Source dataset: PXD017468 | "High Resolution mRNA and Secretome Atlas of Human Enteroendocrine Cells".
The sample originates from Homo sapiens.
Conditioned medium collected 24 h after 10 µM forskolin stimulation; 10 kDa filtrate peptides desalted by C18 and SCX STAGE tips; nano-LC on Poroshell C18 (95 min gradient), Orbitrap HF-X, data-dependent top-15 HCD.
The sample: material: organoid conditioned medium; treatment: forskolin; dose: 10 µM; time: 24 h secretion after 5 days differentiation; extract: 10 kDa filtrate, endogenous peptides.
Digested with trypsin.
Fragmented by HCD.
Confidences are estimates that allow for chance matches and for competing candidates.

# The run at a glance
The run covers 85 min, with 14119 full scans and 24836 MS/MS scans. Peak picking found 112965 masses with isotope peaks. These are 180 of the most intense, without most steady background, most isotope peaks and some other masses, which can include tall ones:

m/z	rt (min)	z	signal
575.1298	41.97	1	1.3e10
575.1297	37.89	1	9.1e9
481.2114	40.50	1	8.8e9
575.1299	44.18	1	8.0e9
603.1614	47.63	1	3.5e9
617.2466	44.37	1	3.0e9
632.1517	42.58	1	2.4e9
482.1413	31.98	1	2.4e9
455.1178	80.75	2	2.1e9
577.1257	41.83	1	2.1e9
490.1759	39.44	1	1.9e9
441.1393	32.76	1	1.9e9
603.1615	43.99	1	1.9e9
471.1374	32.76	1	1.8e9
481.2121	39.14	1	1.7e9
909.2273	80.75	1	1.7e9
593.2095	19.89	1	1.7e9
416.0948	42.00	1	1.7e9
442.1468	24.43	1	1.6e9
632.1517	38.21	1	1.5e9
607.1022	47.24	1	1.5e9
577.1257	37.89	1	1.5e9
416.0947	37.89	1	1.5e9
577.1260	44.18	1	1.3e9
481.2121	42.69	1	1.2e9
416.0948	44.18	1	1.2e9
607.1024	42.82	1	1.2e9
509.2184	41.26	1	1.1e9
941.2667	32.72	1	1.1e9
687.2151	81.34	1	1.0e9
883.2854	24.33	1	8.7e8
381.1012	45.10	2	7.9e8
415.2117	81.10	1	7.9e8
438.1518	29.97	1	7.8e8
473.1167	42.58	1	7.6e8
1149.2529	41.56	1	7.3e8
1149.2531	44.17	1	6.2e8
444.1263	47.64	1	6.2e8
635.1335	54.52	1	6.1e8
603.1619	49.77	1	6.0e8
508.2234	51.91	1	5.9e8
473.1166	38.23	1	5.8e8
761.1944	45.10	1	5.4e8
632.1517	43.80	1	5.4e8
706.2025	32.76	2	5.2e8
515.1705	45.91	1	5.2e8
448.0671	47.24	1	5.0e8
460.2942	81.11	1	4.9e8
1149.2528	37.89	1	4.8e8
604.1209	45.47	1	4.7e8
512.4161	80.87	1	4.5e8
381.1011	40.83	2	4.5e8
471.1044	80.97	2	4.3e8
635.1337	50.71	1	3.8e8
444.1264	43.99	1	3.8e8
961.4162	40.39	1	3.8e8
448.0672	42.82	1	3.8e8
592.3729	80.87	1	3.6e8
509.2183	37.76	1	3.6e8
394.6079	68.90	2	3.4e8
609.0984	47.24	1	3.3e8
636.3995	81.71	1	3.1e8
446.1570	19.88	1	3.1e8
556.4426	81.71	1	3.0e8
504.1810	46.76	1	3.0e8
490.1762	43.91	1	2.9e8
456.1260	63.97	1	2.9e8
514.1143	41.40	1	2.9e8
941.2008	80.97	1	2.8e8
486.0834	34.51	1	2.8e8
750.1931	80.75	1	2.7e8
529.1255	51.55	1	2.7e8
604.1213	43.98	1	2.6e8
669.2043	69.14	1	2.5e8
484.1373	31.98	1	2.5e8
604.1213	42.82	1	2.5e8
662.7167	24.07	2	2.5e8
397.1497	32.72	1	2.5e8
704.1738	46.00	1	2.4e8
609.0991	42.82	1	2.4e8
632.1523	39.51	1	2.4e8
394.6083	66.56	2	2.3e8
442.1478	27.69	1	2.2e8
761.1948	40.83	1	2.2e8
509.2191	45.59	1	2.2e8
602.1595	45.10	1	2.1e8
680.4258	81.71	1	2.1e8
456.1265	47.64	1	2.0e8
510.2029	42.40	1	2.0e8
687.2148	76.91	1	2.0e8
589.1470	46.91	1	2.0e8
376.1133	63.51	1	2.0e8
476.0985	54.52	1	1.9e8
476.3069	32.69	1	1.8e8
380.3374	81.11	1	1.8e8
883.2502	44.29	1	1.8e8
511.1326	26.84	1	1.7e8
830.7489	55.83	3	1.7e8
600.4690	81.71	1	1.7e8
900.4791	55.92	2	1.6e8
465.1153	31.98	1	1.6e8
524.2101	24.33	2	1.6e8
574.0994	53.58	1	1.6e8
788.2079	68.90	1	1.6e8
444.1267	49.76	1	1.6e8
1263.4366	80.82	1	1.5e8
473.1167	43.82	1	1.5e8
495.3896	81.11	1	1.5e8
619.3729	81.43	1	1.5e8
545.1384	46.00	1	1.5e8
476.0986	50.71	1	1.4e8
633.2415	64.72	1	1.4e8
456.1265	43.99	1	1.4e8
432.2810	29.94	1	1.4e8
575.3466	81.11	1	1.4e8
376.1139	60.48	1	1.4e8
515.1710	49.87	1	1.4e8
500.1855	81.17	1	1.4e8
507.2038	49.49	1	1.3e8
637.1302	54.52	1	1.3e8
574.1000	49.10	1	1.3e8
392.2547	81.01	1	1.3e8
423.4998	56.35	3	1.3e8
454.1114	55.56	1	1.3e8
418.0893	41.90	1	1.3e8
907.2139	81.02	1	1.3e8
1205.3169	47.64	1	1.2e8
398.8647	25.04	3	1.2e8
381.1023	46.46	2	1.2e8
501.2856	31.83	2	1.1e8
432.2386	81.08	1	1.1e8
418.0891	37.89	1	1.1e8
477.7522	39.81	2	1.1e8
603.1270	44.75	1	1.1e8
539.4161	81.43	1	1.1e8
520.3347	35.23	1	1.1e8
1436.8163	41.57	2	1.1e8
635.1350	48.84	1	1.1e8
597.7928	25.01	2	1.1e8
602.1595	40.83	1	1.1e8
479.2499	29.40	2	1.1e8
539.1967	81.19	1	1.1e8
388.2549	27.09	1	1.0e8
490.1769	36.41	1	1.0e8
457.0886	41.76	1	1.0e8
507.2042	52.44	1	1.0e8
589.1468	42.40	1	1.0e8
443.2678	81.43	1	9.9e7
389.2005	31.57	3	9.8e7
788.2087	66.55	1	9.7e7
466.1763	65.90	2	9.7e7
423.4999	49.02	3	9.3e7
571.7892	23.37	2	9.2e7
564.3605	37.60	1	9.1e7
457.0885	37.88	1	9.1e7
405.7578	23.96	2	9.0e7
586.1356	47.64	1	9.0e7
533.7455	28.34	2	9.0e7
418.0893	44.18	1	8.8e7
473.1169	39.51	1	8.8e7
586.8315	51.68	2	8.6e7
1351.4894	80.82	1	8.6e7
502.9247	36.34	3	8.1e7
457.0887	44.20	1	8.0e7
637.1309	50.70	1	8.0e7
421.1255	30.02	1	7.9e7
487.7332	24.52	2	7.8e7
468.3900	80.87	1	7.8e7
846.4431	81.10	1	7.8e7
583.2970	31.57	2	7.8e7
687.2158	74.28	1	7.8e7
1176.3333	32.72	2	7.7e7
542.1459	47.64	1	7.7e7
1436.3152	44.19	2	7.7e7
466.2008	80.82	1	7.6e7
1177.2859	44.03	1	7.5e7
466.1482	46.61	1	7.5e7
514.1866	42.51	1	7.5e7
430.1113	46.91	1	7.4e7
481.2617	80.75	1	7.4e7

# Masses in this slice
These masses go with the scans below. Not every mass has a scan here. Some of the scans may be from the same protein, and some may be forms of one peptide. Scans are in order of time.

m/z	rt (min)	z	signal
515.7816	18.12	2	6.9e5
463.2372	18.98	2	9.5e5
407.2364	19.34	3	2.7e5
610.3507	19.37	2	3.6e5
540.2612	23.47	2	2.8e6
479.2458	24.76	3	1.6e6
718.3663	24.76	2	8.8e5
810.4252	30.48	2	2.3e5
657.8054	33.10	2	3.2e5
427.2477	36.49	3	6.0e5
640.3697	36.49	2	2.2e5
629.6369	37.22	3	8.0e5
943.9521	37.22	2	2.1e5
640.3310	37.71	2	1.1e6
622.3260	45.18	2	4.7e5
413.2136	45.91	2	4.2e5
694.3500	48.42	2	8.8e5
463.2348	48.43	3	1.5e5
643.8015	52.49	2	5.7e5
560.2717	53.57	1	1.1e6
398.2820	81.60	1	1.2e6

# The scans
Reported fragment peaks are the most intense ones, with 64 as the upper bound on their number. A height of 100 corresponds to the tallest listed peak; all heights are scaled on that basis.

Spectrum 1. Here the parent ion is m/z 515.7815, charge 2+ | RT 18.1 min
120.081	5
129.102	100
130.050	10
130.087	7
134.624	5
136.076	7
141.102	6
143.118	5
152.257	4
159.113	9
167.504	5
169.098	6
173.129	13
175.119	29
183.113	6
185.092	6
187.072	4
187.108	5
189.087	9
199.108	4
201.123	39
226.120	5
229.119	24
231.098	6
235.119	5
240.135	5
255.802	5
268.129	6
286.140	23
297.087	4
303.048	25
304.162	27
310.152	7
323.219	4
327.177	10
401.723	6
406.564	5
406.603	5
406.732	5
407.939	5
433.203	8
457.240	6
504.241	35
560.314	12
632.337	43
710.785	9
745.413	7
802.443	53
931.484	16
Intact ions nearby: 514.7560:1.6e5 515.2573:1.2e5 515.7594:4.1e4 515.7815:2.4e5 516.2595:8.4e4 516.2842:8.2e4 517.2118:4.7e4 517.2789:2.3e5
Assigned peaks:
y1 +R: 175.119
y2 +E: 304.162
y3 +E: 433.203
y4 +A: 504.241
y5 +K: 632.337
y6 +L: 745.413
y7 +G: 802.443
y7++: 401.723
y8 +E: 931.484
b2 +VE: 229.119
b3 +G: 286.140
y8-H2O++: 457.240
b3-H2O: 268.129
a2: 201.123
int. EG: 187.072
Proposed peptide: VEGLKAEER - 99%
Protein: Mesothelin (MSLN, Q13421)

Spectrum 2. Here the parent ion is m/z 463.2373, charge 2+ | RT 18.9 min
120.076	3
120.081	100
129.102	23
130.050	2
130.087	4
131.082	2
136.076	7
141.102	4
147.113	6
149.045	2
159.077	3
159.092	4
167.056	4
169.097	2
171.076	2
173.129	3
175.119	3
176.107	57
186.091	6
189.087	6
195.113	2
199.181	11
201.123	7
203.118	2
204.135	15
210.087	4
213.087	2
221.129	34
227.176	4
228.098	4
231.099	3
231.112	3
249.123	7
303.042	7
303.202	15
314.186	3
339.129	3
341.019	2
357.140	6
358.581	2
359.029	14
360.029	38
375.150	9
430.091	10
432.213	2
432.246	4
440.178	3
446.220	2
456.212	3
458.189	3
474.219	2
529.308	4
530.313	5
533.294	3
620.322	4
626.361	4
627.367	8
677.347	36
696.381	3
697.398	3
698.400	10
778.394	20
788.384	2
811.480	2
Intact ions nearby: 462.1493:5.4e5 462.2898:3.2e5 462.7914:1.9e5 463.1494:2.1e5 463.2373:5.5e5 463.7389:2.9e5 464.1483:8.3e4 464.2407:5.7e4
Assigned peaks:
y1 +K: 147.113
y2 +G: 204.135
y3 +V: 303.202
y4 +E: 432.246
y5 +T: 533.294
y6 +S: 620.322
y7 +G: 677.347
y8 +T: 778.394
b2 +FT: 249.123
y1-H2O: 129.102
y1-NH3: 130.087
b2-H2O: 231.112
a2: 221.129
int. TG-CO: 131.082
int. TG: 159.077
int. ST-H2O: 171.076
int. ST: 189.087
int. TE-H2O: 213.087
int. TE: 231.099
int. GSTE: 375.150
imm(F): 120.081
Proposed peptide: FTGSTEVGK - 99%
Protein: Aldehyde dehydrogenase 1A1 (ALDH1A1, P00352) (or a close relative)

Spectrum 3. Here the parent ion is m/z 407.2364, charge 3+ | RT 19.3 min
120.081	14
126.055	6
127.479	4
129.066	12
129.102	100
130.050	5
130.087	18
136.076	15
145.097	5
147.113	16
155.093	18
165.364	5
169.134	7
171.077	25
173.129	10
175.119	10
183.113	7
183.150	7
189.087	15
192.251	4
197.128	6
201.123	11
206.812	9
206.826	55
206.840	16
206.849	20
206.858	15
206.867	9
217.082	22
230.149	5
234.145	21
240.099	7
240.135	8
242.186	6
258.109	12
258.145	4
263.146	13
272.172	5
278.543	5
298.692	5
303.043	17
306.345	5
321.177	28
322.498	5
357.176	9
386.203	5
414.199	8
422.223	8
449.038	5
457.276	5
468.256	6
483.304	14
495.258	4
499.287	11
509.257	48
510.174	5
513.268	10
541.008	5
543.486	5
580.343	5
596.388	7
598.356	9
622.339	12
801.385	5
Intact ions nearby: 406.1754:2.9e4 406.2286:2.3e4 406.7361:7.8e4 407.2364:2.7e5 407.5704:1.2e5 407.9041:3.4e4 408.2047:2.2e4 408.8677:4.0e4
Assigned peaks:
y1 +K: 147.113
y2 +S: 234.145
y3 +S: 321.177
y4 +T: 422.223
y5 +S: 509.257
y6 +I: 622.339
b2 +LK: 242.186
b4 +QE: 499.287
b5 +V: 598.356
y1-H2O: 129.102
y1-NH3: 130.087
b5-H2O: 580.343
int. QEV: 357.176
int. KQE: 386.203
Proposed peptide: LKQEVISTSSK - 99%
Protein: Small ribosomal subunit protein RACK1 (RACK1, P63244)

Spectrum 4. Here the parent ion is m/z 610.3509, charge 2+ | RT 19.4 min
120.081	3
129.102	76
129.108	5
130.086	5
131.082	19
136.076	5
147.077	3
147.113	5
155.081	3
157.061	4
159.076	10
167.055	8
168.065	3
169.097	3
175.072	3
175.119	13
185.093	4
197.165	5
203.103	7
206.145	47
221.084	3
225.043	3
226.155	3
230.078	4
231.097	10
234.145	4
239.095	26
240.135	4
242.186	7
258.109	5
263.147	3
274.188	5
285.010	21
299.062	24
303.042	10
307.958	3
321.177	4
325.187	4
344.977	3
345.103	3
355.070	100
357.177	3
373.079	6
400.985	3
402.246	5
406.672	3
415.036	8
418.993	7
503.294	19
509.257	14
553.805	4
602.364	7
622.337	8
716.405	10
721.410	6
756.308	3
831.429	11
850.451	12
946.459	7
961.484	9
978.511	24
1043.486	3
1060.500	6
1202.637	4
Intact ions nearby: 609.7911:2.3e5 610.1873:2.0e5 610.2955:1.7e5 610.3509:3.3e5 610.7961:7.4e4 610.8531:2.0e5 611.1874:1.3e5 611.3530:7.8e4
The same neutral mass as scan 3, at another charge and at about the same time. Recurring here: that scan's b2, y1, y2, y3, y5 and y6.
Assigned peaks:
y1 +K: 147.113
y2 +S: 234.145
y3 +S: 321.177
y5 +ST: 509.257
y6 +I: 622.337
y7 +V: 721.410
y8 +E: 850.451
y9 +Q: 978.511
y10++ +K: 553.805
b2 +LK: 242.186
y1-H2O: 129.102
y1-NH3: 130.086
y9-NH3: 961.484
Proposed peptide: LKQEVISTSSK - 99%
Protein: Small ribosomal subunit protein RACK1 (RACK1, P63244)

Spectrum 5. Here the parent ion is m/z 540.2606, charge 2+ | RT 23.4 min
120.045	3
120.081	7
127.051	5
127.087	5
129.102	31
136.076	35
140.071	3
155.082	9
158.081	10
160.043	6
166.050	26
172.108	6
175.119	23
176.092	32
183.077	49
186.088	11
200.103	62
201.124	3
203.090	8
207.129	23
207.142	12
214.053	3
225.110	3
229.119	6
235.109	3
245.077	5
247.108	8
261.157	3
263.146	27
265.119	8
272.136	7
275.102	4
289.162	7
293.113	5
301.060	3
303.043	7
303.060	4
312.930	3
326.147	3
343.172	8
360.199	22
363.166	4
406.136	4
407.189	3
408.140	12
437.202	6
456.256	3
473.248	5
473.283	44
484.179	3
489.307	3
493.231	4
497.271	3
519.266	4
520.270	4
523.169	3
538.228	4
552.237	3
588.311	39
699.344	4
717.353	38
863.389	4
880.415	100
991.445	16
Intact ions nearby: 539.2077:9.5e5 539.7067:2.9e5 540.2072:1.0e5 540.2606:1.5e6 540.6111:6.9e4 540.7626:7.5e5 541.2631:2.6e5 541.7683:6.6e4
Assigned peaks:
y1 +R: 175.119
y2 +N: 289.162
y3 +A: 360.199
y4 +I: 473.283
y5 +D: 588.311
y6 +E: 717.353
y7 +Y: 880.415
b2 +AQ: 200.103
b3 +Y: 363.166
y2-NH3: 272.136
y3-NH3: 343.172
y4-NH3: 456.256
y6-H2O: 699.344
y7-NH3: 863.389
y8-NH3: 991.445
b2-NH3: 183.077
a2: 172.108
int. AN: 186.088
int. DI-CO: 201.124
int. DI: 229.119
int. ED: 245.077
int. YE-CO: 265.119
int. YE-H2O: 275.102
int. YE: 293.113
int. YED: 408.140
imm(Y): 136.076
Proposed peptide: AQYEDIANR - 99%
Protein: Keratin, type II cytoskeletal 8 (KRT8, P05787) (or a close relative)

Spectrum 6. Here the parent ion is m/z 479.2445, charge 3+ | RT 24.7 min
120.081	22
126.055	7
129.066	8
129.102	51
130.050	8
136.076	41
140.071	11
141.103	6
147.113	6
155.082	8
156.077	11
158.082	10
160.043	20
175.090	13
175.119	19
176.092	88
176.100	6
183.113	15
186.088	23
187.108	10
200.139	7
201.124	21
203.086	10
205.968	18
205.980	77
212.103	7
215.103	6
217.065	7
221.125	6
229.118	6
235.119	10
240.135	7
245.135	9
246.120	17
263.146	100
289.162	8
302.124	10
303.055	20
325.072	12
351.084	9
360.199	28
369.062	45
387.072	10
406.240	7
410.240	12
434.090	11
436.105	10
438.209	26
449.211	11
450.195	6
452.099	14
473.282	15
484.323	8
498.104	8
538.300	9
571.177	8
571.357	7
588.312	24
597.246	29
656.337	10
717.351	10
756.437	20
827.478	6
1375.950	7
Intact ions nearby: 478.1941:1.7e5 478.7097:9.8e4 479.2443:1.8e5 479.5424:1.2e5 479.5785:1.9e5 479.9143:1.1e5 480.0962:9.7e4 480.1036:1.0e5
Compared with scan 5, this peptide measures about 356.21 Da heavier. The peaks in common include scan 5's y1, y2, y3, y4, y5 and y6.
Assigned peaks:
y1 +R: 175.119
y2 +N: 289.162
y3 +A: 360.199
y4 +I: 473.282
y5 +D: 588.312
y6 +E: 717.351
b2 +EV: 229.118
b4-H2O: 410.240
b5-H2O: 538.300
a2: 201.124
imm(Y): 136.076
Proposed peptide: EVKAQYEDIANR - 99%
Protein: Keratin, type II cytoskeletal 8 (KRT8, P05787) (or a close relative)

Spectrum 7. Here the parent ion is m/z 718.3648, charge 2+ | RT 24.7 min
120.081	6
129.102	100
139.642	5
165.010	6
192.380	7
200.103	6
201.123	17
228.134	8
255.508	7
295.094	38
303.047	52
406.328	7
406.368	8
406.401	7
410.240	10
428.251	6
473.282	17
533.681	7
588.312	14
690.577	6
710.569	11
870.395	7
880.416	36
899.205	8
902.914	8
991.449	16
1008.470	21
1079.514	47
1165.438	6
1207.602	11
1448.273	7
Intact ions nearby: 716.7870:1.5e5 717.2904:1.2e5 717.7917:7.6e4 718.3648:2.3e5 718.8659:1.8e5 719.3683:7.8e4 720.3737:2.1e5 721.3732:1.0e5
Relative to scan 5, the neutral mass is about 356.21 Da heavier. Shared peaks include scan 5's y4, y5 and y7.
Assigned peaks:
y4: 473.282
y5 +D: 588.312
y7 +YE: 880.416
y8 +Q: 1008.470
y9 +A: 1079.514
y10 +K: 1207.602
b4: 428.251
y8-NH3: 991.449
b4-H2O: 410.240
a2: 201.123
Proposed peptide: EVKAQYEDIANR - 99%
Protein: Keratin, type II cytoskeletal 8 (KRT8, P05787) (or a close relative)

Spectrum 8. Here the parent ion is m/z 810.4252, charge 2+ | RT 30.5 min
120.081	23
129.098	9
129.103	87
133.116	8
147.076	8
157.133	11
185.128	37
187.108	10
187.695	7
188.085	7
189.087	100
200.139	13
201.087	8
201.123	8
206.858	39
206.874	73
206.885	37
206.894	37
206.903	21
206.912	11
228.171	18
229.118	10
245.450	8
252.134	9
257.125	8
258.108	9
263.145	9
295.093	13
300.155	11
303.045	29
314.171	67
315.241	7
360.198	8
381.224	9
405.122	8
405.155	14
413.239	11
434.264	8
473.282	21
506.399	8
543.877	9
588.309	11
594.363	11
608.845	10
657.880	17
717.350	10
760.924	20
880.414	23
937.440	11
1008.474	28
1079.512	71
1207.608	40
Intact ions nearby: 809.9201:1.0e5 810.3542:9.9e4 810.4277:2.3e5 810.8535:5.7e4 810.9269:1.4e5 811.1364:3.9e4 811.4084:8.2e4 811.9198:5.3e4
Against scan 7, this peptide measures about 184.12 Da heavier. Recurring here: scan 7's y4, y5, y7, y8, y9 and y10.
Assigned peaks:
y3 +ANR: 360.198
y4 +I: 473.282
y5 +D: 588.309
y6 +E: 717.350
y7 +Y: 880.414
y8 +Q: 1008.474
y9 +A: 1079.512
y10 +K: 1207.608
b2 +IA: 185.128
b3 +E: 314.171
b4 +V: 413.239
b6-H2O: 594.363
a2: 157.133
int. AEV: 300.155
Proposed peptide: IAEVKAQYEDIANR - 99%
Protein: Keratin, type II cytoskeletal 8 (KRT8, P05787) (or a close relative)

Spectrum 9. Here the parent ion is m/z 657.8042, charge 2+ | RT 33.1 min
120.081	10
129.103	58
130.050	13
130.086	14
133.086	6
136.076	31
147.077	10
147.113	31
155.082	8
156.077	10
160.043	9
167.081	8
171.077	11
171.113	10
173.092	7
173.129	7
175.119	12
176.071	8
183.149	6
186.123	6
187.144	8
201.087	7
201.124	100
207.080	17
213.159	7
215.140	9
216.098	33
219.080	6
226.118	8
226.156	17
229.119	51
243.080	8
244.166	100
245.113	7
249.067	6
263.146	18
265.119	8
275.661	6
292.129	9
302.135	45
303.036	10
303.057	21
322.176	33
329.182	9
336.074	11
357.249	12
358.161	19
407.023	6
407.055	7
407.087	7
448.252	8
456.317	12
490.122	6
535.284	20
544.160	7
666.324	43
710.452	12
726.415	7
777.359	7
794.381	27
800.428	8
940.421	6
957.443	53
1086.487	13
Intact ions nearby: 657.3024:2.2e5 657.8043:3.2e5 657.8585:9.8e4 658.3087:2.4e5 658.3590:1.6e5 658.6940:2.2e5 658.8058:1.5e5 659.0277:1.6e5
Assigned peaks:
y1 +R: 175.119
y4 +TTA: 448.252
y5 +S: 535.284
y6 +M: 666.324
y7 +Q: 794.381
y8 +Y: 957.443
y9 +E: 1086.487
b2 +DL: 229.119
b3 +E: 358.161
y7-NH3: 777.359
y8-NH3: 940.421
a2: 201.124
imm(Y): 136.076
Proposed peptide: DLEYQMSTTAR - 99%
Protein: Junction plakoglobin (JUP, P14923)

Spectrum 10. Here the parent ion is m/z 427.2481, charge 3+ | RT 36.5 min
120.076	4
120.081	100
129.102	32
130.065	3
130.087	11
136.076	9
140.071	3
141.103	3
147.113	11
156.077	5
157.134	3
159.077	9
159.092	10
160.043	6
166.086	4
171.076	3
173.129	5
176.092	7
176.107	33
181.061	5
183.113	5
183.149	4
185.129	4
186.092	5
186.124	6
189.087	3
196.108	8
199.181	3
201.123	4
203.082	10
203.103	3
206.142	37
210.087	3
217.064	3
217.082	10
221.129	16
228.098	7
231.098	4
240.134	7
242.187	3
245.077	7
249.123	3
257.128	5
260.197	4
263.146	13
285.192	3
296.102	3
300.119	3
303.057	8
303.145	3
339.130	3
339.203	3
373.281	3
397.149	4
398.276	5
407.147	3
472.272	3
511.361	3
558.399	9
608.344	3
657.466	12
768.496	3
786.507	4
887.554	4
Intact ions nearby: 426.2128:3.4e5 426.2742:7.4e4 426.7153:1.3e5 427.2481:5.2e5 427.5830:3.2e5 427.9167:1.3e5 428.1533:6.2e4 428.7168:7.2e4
Compared with scan 2, the neutral mass is about 354.26 Da heavier. Shared peaks include scan 2's b2 and y1. Shifted by that mass: scan 2's y2 to 558.399 (y5 here), y3 to 657.466 (y6 here), y4 to 786.507 (y7 here), y5 to 887.554 (y8 here).
Assigned peaks:
y1 +K: 147.113
y2 +I: 260.197
y3 +L: 373.281
y5 +GK: 558.399
y6 +V: 657.466
y7 +E: 786.507
y8 +T: 887.554
b2 +FT: 249.123
y1-H2O: 129.102
y1-NH3: 130.087
y2-H2O: 242.187
y7-H2O: 768.496
a2: 221.129
int. VGK: 285.192
int. VGKL: 398.276
imm(F): 120.081
Proposed peptide: FTGSTEVGKLIK - 99%
Protein: Aldehyde dehydrogenase 1A1 (ALDH1A1, P00352)

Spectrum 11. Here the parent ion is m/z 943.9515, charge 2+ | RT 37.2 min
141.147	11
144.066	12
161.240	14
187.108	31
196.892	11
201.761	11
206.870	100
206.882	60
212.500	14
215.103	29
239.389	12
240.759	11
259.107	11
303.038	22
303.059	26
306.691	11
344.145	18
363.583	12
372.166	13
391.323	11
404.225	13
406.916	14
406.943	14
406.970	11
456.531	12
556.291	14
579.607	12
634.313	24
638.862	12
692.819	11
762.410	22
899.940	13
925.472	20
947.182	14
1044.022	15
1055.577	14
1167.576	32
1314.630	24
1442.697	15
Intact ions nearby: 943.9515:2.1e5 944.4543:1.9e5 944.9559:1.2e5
Assigned peaks:
y4: 404.225
y6 +TE: 634.313
y7 +K: 762.410
y8 +Y: 925.472
y10 +NQ: 1167.576
y11 +F: 1314.630
y12 +Q: 1442.697
b2 +DV: 215.103
b3 +E: 344.145
a2: 187.108
Proposed peptide: DVETQFNQYKTEAASR - 99%
Protein: Mucin-1 (MUC1, P15941)

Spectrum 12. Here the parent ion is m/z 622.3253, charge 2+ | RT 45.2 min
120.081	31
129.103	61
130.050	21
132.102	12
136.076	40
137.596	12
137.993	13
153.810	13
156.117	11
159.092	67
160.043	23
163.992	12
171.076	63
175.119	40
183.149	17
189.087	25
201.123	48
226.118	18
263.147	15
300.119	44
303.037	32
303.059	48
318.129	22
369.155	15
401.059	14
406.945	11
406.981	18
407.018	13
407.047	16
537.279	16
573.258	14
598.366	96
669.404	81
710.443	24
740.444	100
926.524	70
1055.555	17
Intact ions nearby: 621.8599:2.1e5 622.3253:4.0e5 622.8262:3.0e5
Assigned peaks:
y1 +R: 175.119
y5: 598.366
y6 +A: 669.404
y7 +A: 740.444
y8 +W: 926.524
y9 +E: 1055.555
b2 +ST: 189.087
b3 +E: 318.129
b2-H2O: 171.076
b3-H2O: 300.119
imm(W): 159.092
Proposed peptide: STEWAAPNVLR - 99%
Protein: Methanethiol oxidase (SELENBP1, Q13228)

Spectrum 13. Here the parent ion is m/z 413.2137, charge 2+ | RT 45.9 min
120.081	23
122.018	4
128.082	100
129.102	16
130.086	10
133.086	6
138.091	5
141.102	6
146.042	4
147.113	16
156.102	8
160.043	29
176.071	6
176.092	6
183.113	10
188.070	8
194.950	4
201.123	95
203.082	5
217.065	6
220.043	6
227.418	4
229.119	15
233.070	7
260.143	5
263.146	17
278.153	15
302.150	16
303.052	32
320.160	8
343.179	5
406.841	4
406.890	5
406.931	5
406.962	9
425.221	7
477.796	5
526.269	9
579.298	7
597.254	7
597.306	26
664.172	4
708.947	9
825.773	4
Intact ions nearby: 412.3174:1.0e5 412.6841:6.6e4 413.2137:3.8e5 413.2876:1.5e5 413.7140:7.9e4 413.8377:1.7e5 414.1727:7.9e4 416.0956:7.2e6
Assigned peaks:
y1 +K: 147.113
y2 +M: 278.153
y3 +F: 425.221
y4 +T: 526.269
y5 +A: 597.306
b2 +DL: 229.119
y1-H2O: 129.102
y1-NH3: 130.086
y2-H2O: 260.143
y5-H2O: 579.298
a2: 201.123
int. ATF-H2O: 302.150
int. ATF: 320.160
imm(F): 120.081
Proposed peptide: DLATFMK - 99%
Protein: Mesothelin (MSLN, Q13421)

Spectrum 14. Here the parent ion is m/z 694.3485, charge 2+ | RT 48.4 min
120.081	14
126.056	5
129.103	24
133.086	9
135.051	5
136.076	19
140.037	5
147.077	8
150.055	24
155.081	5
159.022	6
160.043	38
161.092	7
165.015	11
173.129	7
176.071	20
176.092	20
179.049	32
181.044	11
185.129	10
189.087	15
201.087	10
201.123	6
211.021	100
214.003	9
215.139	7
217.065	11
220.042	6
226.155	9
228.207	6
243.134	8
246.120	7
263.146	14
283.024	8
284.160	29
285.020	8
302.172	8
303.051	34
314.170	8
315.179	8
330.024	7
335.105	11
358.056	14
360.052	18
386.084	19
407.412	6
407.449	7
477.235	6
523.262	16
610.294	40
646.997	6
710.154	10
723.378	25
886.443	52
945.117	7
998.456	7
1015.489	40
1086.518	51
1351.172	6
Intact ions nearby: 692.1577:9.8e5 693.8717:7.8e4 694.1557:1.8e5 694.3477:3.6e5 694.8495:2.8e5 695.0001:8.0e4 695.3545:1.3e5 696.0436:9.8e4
Assigned peaks:
y4: 523.262
y5 +S: 610.294
y6 +I: 723.378
y7 +Y: 886.443
y8 +E: 1015.489
y9 +A: 1086.518
b2 +ST: 189.087
b3 +I: 302.172
y8-NH3: 998.456
b3-H2O: 284.160
a2: 161.092
int. IAE: 314.170
int. IAEY: 477.235
imm(Y): 136.076
Proposed peptide: STIAEYISGYQR - 99%
Protein: Regenerating islet-derived protein 4 (REG4, Q9BYZ8)

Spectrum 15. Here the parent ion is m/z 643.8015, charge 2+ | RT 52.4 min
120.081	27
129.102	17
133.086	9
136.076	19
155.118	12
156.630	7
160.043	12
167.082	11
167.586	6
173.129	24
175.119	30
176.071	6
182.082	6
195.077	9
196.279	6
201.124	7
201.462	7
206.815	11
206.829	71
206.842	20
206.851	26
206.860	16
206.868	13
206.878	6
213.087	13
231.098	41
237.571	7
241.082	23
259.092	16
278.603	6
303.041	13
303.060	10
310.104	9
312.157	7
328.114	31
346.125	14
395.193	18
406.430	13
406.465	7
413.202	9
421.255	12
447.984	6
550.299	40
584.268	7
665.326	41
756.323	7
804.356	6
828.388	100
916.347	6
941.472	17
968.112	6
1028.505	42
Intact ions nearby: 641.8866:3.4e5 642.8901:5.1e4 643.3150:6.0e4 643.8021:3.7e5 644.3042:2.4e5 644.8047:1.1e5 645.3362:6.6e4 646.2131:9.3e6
Assigned peaks:
y1 +R: 175.119
y3 +FV: 421.255
y4 +E: 550.299
y5 +D: 665.326
y6 +Y: 828.388
y7 +I: 941.472
y8 +S: 1028.505
b2 +EE: 259.092
b3 +S: 346.125
b2-H2O: 241.082
b3-H2O: 328.114
a2: 231.098
int. SI-CO: 173.129
int. SI: 201.124
imm(F): 120.081
imm(Y): 136.076
Proposed peptide: EESIYDEFVR - 99%
Protein: Aldehyde dehydrogenase 1A1 (ALDH1A1, P00352)

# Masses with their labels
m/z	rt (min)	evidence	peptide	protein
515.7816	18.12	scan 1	VEGLKAEER	MSLN
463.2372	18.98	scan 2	FTGSTEVGK	ALDH1A1 (or a close relative)
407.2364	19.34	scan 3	LKQEVISTSSK	RACK1
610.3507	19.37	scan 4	LKQEVISTSSK	RACK1
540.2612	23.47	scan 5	AQYEDIANR	KRT8 (or a close relative)
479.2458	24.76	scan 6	EVKAQYEDIANR	KRT8 (or a close relative)
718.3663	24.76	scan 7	EVKAQYEDIANR	KRT8 (or a close relative)
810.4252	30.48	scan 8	IAEVKAQYEDIANR	KRT8 (or a close relative)
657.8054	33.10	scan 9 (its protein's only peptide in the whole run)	DLEYQMSTTAR	JUP (rests on one peptide)
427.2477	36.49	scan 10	FTGSTEVGKLIK	ALDH1A1
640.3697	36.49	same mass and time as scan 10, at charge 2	FTGSTEVGKLIK	ALDH1A1
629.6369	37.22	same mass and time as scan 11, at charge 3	DVETQFNQYKTEAASR	MUC1
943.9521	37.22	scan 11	DVETQFNQYKTEAASR	MUC1
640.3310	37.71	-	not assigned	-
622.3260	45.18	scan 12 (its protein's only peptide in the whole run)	STEWAAPNVLR	SELENBP1 (rests on one peptide)
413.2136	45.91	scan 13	DLATFMK	MSLN
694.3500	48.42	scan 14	STIAEYISGYQR	REG4
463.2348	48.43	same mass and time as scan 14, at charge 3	STIAEYISGYQR	REG4
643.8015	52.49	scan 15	EESIYDEFVR	ALDH1A1
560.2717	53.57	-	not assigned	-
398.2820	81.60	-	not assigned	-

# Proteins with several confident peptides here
- Scans 1 and 13: 2 peptides of Mesothelin (MSLN, Q13421). These scans cover residues 527-533 and 555-563 of its 630 residues.
- Scans 2, 10 and 15: 3 peptides of Aldehyde dehydrogenase 1A1 (ALDH1A1, P00352). These scans cover residues 244-255 and 312-321 of its 501 residues. 1 of the peptides could also come from a close relative.
- Scans 5, 6, 7 and 8: 3 peptides of Keratin, type II cytoskeletal 8 (KRT8, P05787). These scans cover residues 260-273 of its 483 residues. Each could also come from a close relative.